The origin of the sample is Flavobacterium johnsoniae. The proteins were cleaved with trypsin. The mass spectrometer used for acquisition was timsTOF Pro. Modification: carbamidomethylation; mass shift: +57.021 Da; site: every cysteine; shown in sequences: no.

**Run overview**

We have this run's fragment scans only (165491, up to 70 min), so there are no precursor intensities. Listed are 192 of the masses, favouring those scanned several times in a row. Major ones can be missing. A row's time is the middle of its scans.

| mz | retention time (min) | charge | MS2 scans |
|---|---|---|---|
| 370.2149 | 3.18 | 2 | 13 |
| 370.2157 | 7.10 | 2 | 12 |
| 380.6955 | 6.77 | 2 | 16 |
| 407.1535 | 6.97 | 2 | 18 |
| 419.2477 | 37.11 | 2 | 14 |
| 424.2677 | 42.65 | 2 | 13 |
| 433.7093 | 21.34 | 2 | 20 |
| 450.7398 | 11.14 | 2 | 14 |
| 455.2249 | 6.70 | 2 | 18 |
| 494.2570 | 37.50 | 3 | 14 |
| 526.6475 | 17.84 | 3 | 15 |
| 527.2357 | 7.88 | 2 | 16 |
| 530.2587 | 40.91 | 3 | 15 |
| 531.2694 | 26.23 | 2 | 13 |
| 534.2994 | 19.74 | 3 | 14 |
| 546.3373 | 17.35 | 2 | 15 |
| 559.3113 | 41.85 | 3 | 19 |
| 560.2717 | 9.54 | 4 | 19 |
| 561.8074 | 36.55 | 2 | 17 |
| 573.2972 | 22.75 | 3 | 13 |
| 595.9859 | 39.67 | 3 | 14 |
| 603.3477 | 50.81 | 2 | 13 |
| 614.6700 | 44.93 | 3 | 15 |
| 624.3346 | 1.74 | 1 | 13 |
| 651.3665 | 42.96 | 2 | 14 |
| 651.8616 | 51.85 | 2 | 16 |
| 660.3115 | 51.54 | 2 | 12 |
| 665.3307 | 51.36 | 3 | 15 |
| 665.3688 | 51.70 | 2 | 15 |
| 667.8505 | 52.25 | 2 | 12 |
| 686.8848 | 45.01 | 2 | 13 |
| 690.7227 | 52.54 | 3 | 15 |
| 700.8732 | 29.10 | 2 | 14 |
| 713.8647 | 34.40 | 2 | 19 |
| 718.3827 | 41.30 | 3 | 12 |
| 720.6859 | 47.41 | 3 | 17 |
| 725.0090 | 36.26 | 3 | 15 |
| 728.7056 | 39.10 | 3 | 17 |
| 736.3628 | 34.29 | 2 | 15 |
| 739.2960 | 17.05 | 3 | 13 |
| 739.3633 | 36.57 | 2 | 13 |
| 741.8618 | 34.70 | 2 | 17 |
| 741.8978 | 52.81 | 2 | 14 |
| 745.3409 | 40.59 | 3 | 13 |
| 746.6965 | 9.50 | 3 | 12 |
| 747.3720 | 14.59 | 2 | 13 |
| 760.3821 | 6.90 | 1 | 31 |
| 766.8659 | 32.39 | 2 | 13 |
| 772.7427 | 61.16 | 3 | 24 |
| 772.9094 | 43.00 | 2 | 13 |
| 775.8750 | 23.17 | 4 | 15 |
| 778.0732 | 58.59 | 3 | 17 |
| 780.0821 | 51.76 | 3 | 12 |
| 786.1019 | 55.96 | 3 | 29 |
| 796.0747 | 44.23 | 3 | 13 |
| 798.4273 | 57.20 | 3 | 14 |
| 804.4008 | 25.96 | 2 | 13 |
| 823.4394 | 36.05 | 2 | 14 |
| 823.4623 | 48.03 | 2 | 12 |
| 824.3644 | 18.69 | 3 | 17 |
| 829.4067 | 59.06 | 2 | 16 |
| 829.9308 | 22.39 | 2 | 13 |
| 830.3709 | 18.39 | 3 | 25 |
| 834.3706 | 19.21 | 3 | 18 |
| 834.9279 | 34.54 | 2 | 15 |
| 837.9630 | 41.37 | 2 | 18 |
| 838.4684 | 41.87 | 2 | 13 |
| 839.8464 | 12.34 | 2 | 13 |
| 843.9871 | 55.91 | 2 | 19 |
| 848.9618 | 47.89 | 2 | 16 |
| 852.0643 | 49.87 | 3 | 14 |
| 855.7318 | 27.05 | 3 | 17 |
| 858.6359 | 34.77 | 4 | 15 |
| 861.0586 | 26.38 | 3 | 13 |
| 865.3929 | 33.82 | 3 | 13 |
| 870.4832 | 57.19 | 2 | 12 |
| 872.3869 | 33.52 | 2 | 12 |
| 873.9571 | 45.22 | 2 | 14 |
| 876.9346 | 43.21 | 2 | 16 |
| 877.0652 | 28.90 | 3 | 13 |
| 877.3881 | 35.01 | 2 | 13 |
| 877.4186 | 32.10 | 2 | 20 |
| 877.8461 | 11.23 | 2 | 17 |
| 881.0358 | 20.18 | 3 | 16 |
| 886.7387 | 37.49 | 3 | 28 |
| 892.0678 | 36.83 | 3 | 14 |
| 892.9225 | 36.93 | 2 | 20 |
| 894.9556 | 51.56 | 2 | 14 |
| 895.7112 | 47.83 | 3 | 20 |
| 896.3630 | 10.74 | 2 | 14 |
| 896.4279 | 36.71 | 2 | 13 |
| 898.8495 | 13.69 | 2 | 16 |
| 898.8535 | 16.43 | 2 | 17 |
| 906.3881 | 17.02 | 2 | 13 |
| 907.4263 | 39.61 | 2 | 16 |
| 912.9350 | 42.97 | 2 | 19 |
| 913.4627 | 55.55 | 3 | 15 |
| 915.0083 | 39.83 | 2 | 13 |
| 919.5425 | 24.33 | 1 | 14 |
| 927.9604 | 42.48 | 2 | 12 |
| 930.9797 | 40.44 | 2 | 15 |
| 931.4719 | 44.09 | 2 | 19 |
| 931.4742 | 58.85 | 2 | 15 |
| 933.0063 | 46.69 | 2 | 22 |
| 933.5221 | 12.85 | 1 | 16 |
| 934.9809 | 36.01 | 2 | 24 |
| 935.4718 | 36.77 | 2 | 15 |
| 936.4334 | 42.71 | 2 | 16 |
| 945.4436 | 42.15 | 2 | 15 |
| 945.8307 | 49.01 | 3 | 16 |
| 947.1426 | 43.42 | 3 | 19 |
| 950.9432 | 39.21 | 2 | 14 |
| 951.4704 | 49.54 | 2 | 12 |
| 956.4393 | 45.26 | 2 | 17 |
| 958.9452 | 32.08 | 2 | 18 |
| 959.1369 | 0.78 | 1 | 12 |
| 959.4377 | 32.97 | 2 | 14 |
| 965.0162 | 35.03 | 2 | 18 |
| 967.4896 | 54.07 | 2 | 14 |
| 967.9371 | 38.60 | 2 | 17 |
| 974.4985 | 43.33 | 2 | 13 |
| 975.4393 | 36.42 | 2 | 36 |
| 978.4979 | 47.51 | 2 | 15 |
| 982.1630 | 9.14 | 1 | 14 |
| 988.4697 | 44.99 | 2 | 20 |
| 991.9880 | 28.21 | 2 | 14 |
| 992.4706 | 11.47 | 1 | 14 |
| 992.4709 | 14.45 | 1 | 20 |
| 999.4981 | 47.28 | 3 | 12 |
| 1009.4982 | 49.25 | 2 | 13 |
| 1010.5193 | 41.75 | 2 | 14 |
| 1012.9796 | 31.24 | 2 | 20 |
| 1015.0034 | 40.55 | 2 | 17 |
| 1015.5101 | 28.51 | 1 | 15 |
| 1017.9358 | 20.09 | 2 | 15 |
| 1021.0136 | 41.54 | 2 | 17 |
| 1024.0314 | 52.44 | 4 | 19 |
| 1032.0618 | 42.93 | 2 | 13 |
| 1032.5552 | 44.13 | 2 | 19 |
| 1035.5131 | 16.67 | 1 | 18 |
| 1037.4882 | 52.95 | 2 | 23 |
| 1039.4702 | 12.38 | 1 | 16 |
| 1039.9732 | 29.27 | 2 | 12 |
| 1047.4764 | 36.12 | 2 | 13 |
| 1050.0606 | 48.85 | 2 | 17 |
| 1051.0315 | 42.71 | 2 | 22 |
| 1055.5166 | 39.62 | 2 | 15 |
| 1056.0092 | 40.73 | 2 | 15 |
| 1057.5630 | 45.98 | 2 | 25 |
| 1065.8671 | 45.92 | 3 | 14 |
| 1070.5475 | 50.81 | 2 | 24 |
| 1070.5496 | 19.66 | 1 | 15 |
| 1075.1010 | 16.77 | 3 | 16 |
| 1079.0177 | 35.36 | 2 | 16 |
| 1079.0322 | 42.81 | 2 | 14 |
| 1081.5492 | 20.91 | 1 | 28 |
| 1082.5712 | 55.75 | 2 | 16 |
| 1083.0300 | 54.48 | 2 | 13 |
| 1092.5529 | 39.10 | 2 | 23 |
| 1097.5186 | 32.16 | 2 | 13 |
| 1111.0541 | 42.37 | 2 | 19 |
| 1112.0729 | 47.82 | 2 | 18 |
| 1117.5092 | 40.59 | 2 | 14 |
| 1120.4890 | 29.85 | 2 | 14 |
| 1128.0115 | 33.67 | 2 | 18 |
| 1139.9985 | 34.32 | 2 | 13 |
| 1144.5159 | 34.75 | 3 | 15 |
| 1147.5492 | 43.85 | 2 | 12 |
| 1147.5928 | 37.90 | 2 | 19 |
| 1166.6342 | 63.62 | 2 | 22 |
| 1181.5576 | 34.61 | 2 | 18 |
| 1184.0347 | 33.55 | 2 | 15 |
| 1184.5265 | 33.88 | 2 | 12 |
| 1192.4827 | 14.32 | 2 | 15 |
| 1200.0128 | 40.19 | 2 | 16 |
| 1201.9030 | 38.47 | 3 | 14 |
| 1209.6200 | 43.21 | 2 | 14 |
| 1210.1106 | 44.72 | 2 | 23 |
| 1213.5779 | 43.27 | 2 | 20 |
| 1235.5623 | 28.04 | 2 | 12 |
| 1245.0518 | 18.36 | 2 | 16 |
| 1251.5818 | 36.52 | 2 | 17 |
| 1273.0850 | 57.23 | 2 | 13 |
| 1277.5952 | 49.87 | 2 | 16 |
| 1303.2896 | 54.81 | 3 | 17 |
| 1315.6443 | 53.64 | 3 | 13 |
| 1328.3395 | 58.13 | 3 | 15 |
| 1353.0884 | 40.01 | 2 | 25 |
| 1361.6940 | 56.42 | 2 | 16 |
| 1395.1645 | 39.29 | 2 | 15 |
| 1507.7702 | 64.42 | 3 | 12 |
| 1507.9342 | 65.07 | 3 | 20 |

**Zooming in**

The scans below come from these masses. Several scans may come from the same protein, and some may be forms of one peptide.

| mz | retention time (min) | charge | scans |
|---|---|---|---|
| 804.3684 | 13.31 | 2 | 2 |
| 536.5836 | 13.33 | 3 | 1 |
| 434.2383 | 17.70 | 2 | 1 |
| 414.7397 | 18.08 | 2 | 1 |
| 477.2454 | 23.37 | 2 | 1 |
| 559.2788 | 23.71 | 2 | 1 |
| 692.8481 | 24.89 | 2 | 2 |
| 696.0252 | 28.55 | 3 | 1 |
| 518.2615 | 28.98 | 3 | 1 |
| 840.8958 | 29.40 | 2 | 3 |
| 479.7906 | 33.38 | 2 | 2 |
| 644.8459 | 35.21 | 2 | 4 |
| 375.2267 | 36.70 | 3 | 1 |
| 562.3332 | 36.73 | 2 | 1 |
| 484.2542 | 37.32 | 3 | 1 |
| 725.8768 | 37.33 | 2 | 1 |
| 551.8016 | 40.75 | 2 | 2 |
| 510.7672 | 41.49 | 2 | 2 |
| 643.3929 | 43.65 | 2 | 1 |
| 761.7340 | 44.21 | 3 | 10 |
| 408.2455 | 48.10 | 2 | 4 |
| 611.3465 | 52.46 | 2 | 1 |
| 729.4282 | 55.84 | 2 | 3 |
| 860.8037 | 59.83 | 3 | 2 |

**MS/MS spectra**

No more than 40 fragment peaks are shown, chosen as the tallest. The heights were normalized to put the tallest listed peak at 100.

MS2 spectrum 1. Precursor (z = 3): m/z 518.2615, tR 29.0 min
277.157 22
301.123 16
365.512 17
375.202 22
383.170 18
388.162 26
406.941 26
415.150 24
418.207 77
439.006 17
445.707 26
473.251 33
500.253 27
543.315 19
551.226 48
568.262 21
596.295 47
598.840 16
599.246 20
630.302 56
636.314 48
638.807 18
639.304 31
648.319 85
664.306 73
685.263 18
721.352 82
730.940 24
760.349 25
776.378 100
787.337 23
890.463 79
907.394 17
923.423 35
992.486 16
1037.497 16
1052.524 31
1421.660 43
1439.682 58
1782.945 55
Call: IYSHYIQMVQDR (0.99)
Protein: GreA/GreB family elongation factor (Fjoh_2250, A5FHN8)
Fragment assignments: b2 (277.157); internal YSH (388.162); y3 (418.207); y4-NH3 (500.253); internal YSHY (551.226); y5-H2O (630.302); a5 (636.314); y10++ (638.807); y5 (648.319); b5 (664.306); y6 (776.378); y8 (1052.524); y11-H2O (1421.660); y11 (1439.682)

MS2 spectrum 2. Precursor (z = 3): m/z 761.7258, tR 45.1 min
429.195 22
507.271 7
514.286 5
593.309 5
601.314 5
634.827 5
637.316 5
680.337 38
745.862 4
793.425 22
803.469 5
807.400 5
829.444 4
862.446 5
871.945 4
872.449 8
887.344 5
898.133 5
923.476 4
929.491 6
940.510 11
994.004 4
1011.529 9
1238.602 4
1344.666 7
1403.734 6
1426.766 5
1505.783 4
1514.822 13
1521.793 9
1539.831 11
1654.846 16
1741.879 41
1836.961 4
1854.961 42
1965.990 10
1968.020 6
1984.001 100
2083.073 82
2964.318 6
Call: AEVEISDGTIKEAFLSSTMVR (0.99)
Protein: Nickel-dependent hydrogenase, large subunit (Fjoh_3907, A5FD05)
Fragment assignments: b4 (429.195); y5 (593.309); y11++ (634.827); y6 (680.337); b14++ (745.862); y7 (793.425); y16-H2O++ (862.446); y8-NH3 (923.476); y9 (1011.529); y14-H2O (1521.793); y14 (1539.831); y15 (1654.846); y16 (1741.879); y17-H2O (1836.961); y17 (1854.961); y18-H2O (1965.990); y18 (1984.001); y19 (2083.073)

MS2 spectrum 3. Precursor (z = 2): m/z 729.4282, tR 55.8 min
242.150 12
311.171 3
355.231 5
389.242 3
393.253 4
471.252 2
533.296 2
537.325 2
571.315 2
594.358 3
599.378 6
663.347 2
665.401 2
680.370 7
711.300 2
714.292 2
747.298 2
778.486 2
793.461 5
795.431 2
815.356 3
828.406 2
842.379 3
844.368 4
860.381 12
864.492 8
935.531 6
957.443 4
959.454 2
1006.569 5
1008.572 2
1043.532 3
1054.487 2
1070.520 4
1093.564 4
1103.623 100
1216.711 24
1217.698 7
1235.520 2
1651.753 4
Call: LQIPAAALFSTLGR (0.99)
Protein: Nickel-dependent hydrogenase, large subunit (Fjoh_3907, A5FD05)
Fragment assignments: b2 (242.150); internal PAAA (311.171); b3 (355.231); y5 (533.296); b6 (594.358); y6-NH3 (663.347); b7 (665.401); y6 (680.370); b8 (778.486); y7 (793.461); y8 (864.492); y9 (935.531); y10 (1006.569); y11 (1103.623); y12 (1216.711)

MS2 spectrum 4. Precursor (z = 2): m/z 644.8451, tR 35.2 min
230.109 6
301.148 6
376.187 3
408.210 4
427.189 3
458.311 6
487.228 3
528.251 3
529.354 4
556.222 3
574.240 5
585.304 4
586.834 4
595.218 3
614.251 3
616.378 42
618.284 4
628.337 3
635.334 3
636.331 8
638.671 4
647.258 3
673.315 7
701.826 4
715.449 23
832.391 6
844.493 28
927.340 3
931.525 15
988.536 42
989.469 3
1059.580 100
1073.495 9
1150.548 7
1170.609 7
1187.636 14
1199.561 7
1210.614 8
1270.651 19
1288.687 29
Call: unidentified

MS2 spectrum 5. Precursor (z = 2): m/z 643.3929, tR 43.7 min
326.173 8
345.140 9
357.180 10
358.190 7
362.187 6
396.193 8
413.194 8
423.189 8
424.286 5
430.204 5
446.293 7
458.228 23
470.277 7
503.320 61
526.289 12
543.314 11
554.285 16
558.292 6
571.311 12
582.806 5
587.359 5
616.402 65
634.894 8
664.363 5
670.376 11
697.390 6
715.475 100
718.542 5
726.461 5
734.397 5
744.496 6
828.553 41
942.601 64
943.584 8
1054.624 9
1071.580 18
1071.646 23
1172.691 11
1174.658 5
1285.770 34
Call: ITENIVLGSLVK (0.99)
Protein: GreA/GreB family elongation factor (Fjoh_2250, A5FHN8)
Fragment assignments: b3-H2O (326.173); internal TEN (345.140); internal ENI (357.180); y4 (446.293); b4 (458.228); y5 (503.320); a5 (543.314); b5-NH3 (554.285); b5 (571.311); y6 (616.402); b6 (670.376); y7 (715.475); y8 (828.553); y9 (942.601); y10-NH3 (1054.624); y10 (1071.646); y11 (1172.691); prec (1285.770)

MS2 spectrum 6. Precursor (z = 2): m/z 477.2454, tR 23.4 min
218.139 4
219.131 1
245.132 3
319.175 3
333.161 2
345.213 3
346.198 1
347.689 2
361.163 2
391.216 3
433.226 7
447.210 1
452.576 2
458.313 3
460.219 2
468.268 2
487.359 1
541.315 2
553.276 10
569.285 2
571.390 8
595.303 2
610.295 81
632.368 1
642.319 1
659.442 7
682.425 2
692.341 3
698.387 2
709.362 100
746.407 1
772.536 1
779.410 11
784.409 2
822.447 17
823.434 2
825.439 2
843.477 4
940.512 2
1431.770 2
Call: MLVGYASGR (0.99)
Protein: Nickel-dependent hydrogenase, large subunit (Fjoh_3907, A5FD05)
Fragment assignments: b2 (245.132); y3 (319.175); y5 (553.276); y6 (610.295); y7-NH3 (692.341); y7 (709.362); y8 (822.447)

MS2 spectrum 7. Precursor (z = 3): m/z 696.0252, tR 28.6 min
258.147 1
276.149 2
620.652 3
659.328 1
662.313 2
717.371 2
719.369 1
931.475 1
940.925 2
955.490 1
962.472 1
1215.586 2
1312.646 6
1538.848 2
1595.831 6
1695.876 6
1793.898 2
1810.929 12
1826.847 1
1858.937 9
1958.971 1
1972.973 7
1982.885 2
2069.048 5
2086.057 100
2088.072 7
Call: INYTGPKPPYTHLNVDEK (0.90)
Protein: Nickel-dependent hydrogenase, large subunit (Fjoh_3907, A5FD05)
Fragment assignments: y2-H2O (258.147); y6 (717.371); y8 (955.490); y10 (1215.586); y11 (1312.646); b15 (1695.876); b16-NH3 (1793.898); b16 (1810.929); y16 (1858.937); y17 (1972.973); prec (2086.057)

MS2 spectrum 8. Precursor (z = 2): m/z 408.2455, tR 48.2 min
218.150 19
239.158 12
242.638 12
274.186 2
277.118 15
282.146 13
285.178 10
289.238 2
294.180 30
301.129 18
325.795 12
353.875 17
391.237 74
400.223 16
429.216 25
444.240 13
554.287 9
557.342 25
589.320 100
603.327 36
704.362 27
Call: no reliable match

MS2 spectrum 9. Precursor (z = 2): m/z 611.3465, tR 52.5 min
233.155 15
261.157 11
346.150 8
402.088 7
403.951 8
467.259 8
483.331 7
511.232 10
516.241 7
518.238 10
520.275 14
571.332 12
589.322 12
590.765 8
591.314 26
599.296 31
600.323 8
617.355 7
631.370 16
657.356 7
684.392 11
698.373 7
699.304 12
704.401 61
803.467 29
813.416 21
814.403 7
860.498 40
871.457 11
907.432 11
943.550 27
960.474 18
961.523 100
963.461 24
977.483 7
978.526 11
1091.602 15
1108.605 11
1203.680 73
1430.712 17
Call: LFTGVIAEIMK (0.99)
Protein: Transcriptional regulator, TetR family (SAMN05444388_10753, A0A1B2U3F4)
Fragment assignments: b2 (261.157); y4 (520.275); y5 (591.314); b6 (631.370); b7-H2O (684.392); y6 (704.401); y7 (803.467); y8 (860.498); y9 (961.523); y10-NH3 (1091.602); y10 (1108.605)

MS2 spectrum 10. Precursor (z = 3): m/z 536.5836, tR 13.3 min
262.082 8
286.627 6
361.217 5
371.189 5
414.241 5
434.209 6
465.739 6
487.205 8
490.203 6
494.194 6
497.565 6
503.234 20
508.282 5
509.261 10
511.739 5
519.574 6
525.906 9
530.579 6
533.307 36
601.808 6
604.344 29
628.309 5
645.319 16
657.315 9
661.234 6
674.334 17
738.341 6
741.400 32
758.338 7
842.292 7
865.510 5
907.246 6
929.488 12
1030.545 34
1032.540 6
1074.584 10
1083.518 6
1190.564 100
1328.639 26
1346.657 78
Call: TCGVCTSTHATASVR (0.99)
Protein: Nickel-dependent hydrogenase, large subunit (Fjoh_3907, A5FD05)
Fragment assignments: b2 (262.082); y3 (361.217); y4-H2O (414.241); prec-H2O+++ (530.579); y5 (533.307); y6 (604.344); y12++ (645.319); b6-H2O (661.234); y7 (741.400); y9 (929.488); y10 (1030.545); y11 (1190.564); y13-H2O (1328.639); y13 (1346.657)

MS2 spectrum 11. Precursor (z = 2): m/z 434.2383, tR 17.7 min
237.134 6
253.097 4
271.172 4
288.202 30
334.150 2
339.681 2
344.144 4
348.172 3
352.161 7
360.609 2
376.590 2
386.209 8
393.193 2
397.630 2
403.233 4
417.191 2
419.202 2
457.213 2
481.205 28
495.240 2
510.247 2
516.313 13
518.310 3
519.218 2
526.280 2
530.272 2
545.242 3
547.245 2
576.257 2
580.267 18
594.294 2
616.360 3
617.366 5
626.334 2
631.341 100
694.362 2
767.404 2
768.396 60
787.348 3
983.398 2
Call: VHDLDLR (0.99)
Protein: Nickel-dependent hydrogenase, large subunit (Fjoh_3907, A5FD05)
Fragment assignments: b2 (237.134); y2-NH3 (271.172); y2 (288.202); b3-H2O (334.150); internal DLD (344.144); b3 (352.161); y3 (403.233); internal HDLD (481.205); y4 (516.313); b5 (580.267); y5 (631.341); y6 (768.396)

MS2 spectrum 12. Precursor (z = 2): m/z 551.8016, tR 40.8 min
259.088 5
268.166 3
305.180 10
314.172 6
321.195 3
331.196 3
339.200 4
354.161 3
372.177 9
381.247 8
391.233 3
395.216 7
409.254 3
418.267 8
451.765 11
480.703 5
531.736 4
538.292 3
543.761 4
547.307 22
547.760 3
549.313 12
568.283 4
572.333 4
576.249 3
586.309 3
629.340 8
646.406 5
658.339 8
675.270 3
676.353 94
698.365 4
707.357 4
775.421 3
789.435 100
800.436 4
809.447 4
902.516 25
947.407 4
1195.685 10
Call: EAILEELTGK (0.99)
Protein: Transcriptional regulator, TetR family (SAMN05444388_10753, A0A1B2U3F4)
Fragment assignments: y3 (305.180); b3 (314.172); internal LEE (372.177); y7++ (395.216); y4 (418.267); y8++ (451.765); b5-H2O (538.292); y5 (547.307); y6-H2O (658.339); y6 (676.353); y7 (789.435); y8 (902.516)

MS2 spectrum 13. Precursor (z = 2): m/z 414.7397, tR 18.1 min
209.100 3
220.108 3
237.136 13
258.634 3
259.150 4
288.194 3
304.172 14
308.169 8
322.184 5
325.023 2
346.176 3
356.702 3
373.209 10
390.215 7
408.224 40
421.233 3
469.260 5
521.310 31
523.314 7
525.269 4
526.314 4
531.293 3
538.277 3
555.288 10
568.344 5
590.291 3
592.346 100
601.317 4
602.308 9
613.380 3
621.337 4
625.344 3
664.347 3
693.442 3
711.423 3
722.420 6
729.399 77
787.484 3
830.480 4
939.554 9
Call: VHAIFGGK (0.99)
Protein: Nickel-dependent hydrogenase, large subunit (Fjoh_3907, A5FD05)
Fragment assignments: b2 (237.136); b6-H2O++ (304.172); b3 (308.169); y4-H2O (390.215); y4 (408.224); y5 (521.310); y6 (592.346); b6 (625.344); b7-H2O (664.347); y7 (729.399)

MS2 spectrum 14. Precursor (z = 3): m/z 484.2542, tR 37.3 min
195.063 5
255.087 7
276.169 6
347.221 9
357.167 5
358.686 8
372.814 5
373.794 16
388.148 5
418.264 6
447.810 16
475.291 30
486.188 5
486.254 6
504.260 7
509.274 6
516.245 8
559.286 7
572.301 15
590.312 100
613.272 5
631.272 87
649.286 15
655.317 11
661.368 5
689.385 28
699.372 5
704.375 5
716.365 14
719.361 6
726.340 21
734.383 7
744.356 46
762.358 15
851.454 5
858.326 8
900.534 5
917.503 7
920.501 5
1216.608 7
Call: EEFKDIVDGALSK (0.99)
Protein: Nickel-dependent hydrogenase, large subunit (Fjoh_3907, A5FD05)
Fragment assignments: internal FK (276.169); b3-H2O (388.148); y4 (418.264); y5 (475.291); b4-H2O (516.245); y6-H2O (572.301); y6 (590.312); b5-H2O (631.272); b5 (649.286); y7 (689.385); b6-H2O (744.356); b6 (762.358); y9 (917.503)

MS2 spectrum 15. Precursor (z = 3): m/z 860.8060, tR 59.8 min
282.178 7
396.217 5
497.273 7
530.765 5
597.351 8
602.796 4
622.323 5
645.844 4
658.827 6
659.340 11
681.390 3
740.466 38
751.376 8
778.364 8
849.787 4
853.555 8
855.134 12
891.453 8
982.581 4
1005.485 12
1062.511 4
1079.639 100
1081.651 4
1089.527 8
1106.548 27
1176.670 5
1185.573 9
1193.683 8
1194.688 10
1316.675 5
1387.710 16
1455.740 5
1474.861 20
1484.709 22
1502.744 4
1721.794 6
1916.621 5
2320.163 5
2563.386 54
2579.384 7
Call: SPYESTLLNTPIANPELPLEIIR (0.90)
Protein: Nickel-dependent hydrogenase, large subunit (Fjoh_3907, A5FD05)
Fragment assignments: y10++ (597.351); internal PIANPE (622.323); y6 (740.466); b7 (778.364); y7 (853.555); prec-NH3+++ (855.134); b8 (891.453); y8 (982.581); b9 (1005.485); y9 (1079.639); b10-NH3 (1089.527); b10 (1106.548); y10-NH3 (1176.670); b11-H2O (1185.573); y10 (1193.683); y10 M+1 (1194.688); b12 (1316.675); b13 (1387.710); y13 (1474.861); b14-NH3 (1484.709)

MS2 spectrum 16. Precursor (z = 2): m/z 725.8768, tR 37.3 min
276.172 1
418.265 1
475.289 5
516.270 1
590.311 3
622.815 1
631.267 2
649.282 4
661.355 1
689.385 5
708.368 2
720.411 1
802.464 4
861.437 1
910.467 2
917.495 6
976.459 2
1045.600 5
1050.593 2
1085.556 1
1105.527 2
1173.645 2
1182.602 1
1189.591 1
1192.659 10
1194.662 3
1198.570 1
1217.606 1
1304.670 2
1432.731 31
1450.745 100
The same neutral mass as scan 14, at another charge and at about the same time. The peaks in common include scan 14's b5, y4, y5, y6, y7 and y9.
Call: EEFKDIVDGALSK (0.99)
Protein: Nickel-dependent hydrogenase, large subunit (Fjoh_3907, A5FD05)
Fragment assignments: y4 (418.265); y5 (475.289); y6 (590.311); b5-H2O (631.267); b5 (649.282); y12++ (661.355); y7 (689.385); y8 (802.464); b7 (861.437); y9 (917.495); b8 (976.459); y10 (1045.600); y11 (1192.659); b11 (1217.606); y12-NH3 (1304.670); prec (1450.745)

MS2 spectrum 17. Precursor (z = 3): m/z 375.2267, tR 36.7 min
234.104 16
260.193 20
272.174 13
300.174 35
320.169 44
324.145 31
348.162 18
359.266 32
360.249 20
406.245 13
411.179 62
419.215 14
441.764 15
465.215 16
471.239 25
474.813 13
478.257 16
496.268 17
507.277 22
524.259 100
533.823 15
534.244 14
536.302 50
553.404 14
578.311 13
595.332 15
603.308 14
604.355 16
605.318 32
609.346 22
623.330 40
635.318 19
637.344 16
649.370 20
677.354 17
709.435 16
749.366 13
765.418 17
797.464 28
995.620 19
Call: GALSHWIVIK (0.90)
Protein: Nickel-dependent hydrogenase, large subunit (Fjoh_3907, A5FD05)
Fragment assignments: y2 (260.193); y3 (359.266); y7++ (441.764); y9++ (533.823); b7 (765.418); y8 (995.620)

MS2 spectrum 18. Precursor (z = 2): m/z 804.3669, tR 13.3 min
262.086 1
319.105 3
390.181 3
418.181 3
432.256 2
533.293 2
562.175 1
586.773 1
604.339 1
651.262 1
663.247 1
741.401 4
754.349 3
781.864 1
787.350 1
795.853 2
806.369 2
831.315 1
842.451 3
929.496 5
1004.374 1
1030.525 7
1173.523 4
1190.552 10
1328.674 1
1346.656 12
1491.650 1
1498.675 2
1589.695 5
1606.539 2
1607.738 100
Same neutral mass as scan 10, at another charge and at about the same time. The peaks in common include scan 10's b2, y6, y7, y9, y10, y11 and y13.
Call: TCGVCTSTHATASVR (0.99)
Protein: Nickel-dependent hydrogenase, large subunit (Fjoh_3907, A5FD05)
Fragment assignments: b2 (262.086); b3 (319.105); a4 (390.181); b4 (418.181); y4 (432.256); y11-H2O++ (586.773); y6 (604.339); y7 (741.401); prec-NH3++ (795.853); y8 (842.451); y9 (929.496); b9 (1004.374); y10 (1030.525); y11-NH3 (1173.523); y11 (1190.552); y13 (1346.656)

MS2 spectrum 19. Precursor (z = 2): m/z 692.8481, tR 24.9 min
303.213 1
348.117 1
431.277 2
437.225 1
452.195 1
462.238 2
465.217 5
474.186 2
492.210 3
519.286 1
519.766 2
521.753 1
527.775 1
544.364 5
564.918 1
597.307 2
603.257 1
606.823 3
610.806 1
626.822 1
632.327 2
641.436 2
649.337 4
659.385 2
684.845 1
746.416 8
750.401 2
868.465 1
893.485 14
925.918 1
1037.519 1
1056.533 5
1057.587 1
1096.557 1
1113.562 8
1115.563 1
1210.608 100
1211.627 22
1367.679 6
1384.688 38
Call: SSPGYFSDLQKR (0.99)
Protein: Nickel-dependent hydrogenase, large subunit (Fjoh_3907, A5FD05)
Fragment assignments: y2 (303.213); y3 (431.277); internal PGYF (465.217); b5 (492.210); y8-H2O++ (519.766); y4 (544.364); y10-NH3++ (597.307); y11++ (649.337); y5 (659.385); y6 (746.416); y7 (893.485); y8 (1056.533); y9-NH3 (1096.557); y9 (1113.562); y10 (1210.608); prec (1384.688)

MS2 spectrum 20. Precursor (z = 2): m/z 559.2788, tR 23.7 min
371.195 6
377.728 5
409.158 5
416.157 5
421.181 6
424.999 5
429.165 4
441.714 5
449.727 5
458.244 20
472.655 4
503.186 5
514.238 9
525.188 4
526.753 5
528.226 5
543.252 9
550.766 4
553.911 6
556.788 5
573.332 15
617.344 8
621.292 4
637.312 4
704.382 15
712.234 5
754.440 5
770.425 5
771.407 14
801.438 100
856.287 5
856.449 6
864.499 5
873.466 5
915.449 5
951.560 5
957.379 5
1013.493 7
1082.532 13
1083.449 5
Call: DSNPSEDIIK (0.90)
Protein: Transcriptional regulator, TetR family (SAMN05444388_10753, A0A1B2U3F4)
Fragment assignments: internal PSED (429.165); y8-NH3++ (449.727); y8++ (458.244); prec-NH3++ (550.766); y5 (617.344); y6 (704.382); y7 (801.438)

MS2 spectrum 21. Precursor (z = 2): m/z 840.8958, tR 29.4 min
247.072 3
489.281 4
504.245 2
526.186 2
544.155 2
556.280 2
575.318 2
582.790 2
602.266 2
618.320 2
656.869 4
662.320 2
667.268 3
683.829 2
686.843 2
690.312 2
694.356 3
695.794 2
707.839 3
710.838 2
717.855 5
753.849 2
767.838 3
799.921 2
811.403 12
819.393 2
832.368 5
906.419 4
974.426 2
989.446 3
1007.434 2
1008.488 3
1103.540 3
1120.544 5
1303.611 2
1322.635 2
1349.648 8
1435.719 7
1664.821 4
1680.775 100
Call: DMISNLTEDSKNDAK (0.90)
Protein: GreA/GreB family elongation factor (Fjoh_2250, A5FHN8)
Fragment assignments: b2 (247.072); y9++ (504.245); y5 (575.318); y13++ (717.855); b14++ (767.838); prec-NH3++ (832.368); y8 (906.419); y9-H2O (989.446); y10-NH3 (1103.540); y10 (1120.544); y12-H2O (1303.611); prec (1680.775)

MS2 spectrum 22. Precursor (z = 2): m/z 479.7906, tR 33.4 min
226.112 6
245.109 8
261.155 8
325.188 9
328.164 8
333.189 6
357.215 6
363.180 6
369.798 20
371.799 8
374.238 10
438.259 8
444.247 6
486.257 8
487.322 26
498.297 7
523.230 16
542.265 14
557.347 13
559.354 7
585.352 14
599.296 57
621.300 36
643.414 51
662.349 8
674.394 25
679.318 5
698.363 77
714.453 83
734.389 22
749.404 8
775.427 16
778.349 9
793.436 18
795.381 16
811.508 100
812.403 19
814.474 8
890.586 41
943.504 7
Call: FPAGVILNK (0.99)
Protein: Nickel-dependent hydrogenase, large subunit (Fjoh_3907, A5FD05)
Fragment assignments: y2 (261.155); internal PAGV (325.188); y3-NH3 (357.215); y3 (374.238); y4 (487.322); y6 (643.414); y7 (714.453); y8 (811.508)

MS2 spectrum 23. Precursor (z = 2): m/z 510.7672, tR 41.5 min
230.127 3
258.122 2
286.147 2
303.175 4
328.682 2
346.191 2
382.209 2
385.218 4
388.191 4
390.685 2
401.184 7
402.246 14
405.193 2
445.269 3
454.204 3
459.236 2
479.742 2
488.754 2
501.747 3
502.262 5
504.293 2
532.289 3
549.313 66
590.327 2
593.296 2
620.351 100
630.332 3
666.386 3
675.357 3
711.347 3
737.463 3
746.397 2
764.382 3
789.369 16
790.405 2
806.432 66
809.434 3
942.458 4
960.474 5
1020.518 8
Call: DVWAFVQR (0.99)
Protein: Nickel-dependent hydrogenase, large subunit (Fjoh_3907, A5FD05)
Fragment assignments: internal WA-CO (230.127); internal WA (258.122); y2-NH3 (286.147); y2 (303.175); y3-NH3 (385.218); b3 (401.184); y3 (402.246); internal WAF (405.193); b4-H2O (454.204); y4-NH3 (532.289); y4 (549.313); y5 (620.351); y6 (806.432)

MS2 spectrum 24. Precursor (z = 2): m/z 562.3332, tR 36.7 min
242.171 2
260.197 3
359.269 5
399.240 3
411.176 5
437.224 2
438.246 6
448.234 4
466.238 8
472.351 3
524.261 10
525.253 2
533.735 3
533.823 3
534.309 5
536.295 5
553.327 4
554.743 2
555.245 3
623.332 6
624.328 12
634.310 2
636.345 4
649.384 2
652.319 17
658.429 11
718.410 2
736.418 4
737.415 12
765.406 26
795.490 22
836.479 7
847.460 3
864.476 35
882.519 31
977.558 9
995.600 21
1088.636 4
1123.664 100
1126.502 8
Same neutral mass as scan 17, at another charge and at about the same time. The peaks in common include scan 17's b7, y2, y3, y8 and y9++.
Call: GALSHWIVIK (0.99)
Protein: Nickel-dependent hydrogenase, large subunit (Fjoh_3907, A5FD05)
Fragment assignments: y2 (260.197); y3 (359.269); internal WIV (399.240); internal SHW (411.176); a5 (438.246); b5-H2O (448.234); b5 (466.238); y4 (472.351); internal LSHW (524.261); y9++ (533.823); internal HWIV (536.295); prec-H2O++ (553.327); a6 (624.328); b6-H2O (634.310); b6 (652.319); y5 (658.429); a7 (737.415); b7 (765.406); y6 (795.490); a8 (836.479); b8 (864.476); y7 (882.519); b9 (977.558); y8 (995.600); prec (1123.664)

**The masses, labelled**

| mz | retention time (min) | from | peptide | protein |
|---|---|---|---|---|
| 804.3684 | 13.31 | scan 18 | TCGVCTSTHATASVR | Nickel-dependent hydrogenase, large subunit (A5FD05) |
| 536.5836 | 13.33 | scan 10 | TCGVCTSTHATASVR | Nickel-dependent hydrogenase, large subunit (A5FD05) |
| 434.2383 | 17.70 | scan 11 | VHDLDLR | Nickel-dependent hydrogenase, large subunit (A5FD05) |
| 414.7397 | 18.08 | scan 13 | VHAIFGGK | Nickel-dependent hydrogenase, large subunit (A5FD05) |
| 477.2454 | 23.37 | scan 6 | MLVGYASGR | Nickel-dependent hydrogenase, large subunit (A5FD05) |
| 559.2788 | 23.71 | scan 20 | DSNPSEDIIK | Transcriptional regulator, TetR family (A0A1B2U3F4) |
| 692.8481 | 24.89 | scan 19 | SSPGYFSDLQKR | Nickel-dependent hydrogenase, large subunit (A5FD05) |
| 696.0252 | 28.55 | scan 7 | INYTGPKPPYTHLNVDEK | Nickel-dependent hydrogenase, large subunit (A5FD05) |
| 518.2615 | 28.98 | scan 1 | IYSHYIQMVQDR | GreA/GreB family elongation factor (A5FHN8) |
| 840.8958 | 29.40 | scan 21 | DMISNLTEDSKNDAK | GreA/GreB family elongation factor (A5FHN8) |
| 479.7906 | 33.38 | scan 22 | FPAGVILNK | Nickel-dependent hydrogenase, large subunit (A5FD05) |
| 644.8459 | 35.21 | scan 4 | no label | - |
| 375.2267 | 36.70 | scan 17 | GALSHWIVIK | Nickel-dependent hydrogenase, large subunit (A5FD05) |
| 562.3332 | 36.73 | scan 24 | GALSHWIVIK | Nickel-dependent hydrogenase, large subunit (A5FD05) |
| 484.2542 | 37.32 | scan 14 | EEFKDIVDGALSK | Nickel-dependent hydrogenase, large subunit (A5FD05) |
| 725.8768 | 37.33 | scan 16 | EEFKDIVDGALSK | Nickel-dependent hydrogenase, large subunit (A5FD05) |
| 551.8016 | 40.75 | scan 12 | EAILEELTGK | Transcriptional regulator, TetR family (A0A1B2U3F4) |
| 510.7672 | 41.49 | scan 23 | DVWAFVQR | Nickel-dependent hydrogenase, large subunit (A5FD05) |
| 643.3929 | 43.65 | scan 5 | ITENIVLGSLVK | GreA/GreB family elongation factor (A5FHN8) |
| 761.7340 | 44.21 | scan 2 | AEVEISDGTIKEAFLSSTMVR | Nickel-dependent hydrogenase, large subunit (A5FD05) |
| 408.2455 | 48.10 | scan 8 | no label | - |
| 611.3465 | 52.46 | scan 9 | LFTGVIAEIMK | Transcriptional regulator, TetR family (A0A1B2U3F4) |
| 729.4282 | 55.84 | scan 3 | LQIPAAALFSTLGR | Nickel-dependent hydrogenase, large subunit (A5FD05) |
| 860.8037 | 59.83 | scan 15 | SPYESTLLNTPIANPELPLEIIR | Nickel-dependent hydrogenase, large subunit (A5FD05) |

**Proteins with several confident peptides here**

- Scans 1, 5 and 21: 3 peptides of GreA/GreB family elongation factor (Fjoh_2250, A5FHN8). These scans cover residues 7-18, 24-38 and 81-92 of its 149 residues.
- Scans 2, 3, 6, 7, 10, 11, 13, 14, 15, 16, 17, 18, 19, 22, 23 and 24: 13 peptides of Nickel-dependent hydrogenase, large subunit (Fjoh_3907, A5FD05). These scans cover residues 19-39, 52-74, 143-154, 204-211, 301-309, 314-320, 353-370, 392-427, 486-495 and 522-544 of its 578 residues.
- Scans 9, 12 and 20: 3 peptides of Transcriptional regulator, TetR family (SAMN05444388_10753, A0A1B2U3F4). These scans cover residues 58-67 and 132-152 of its 197 residues.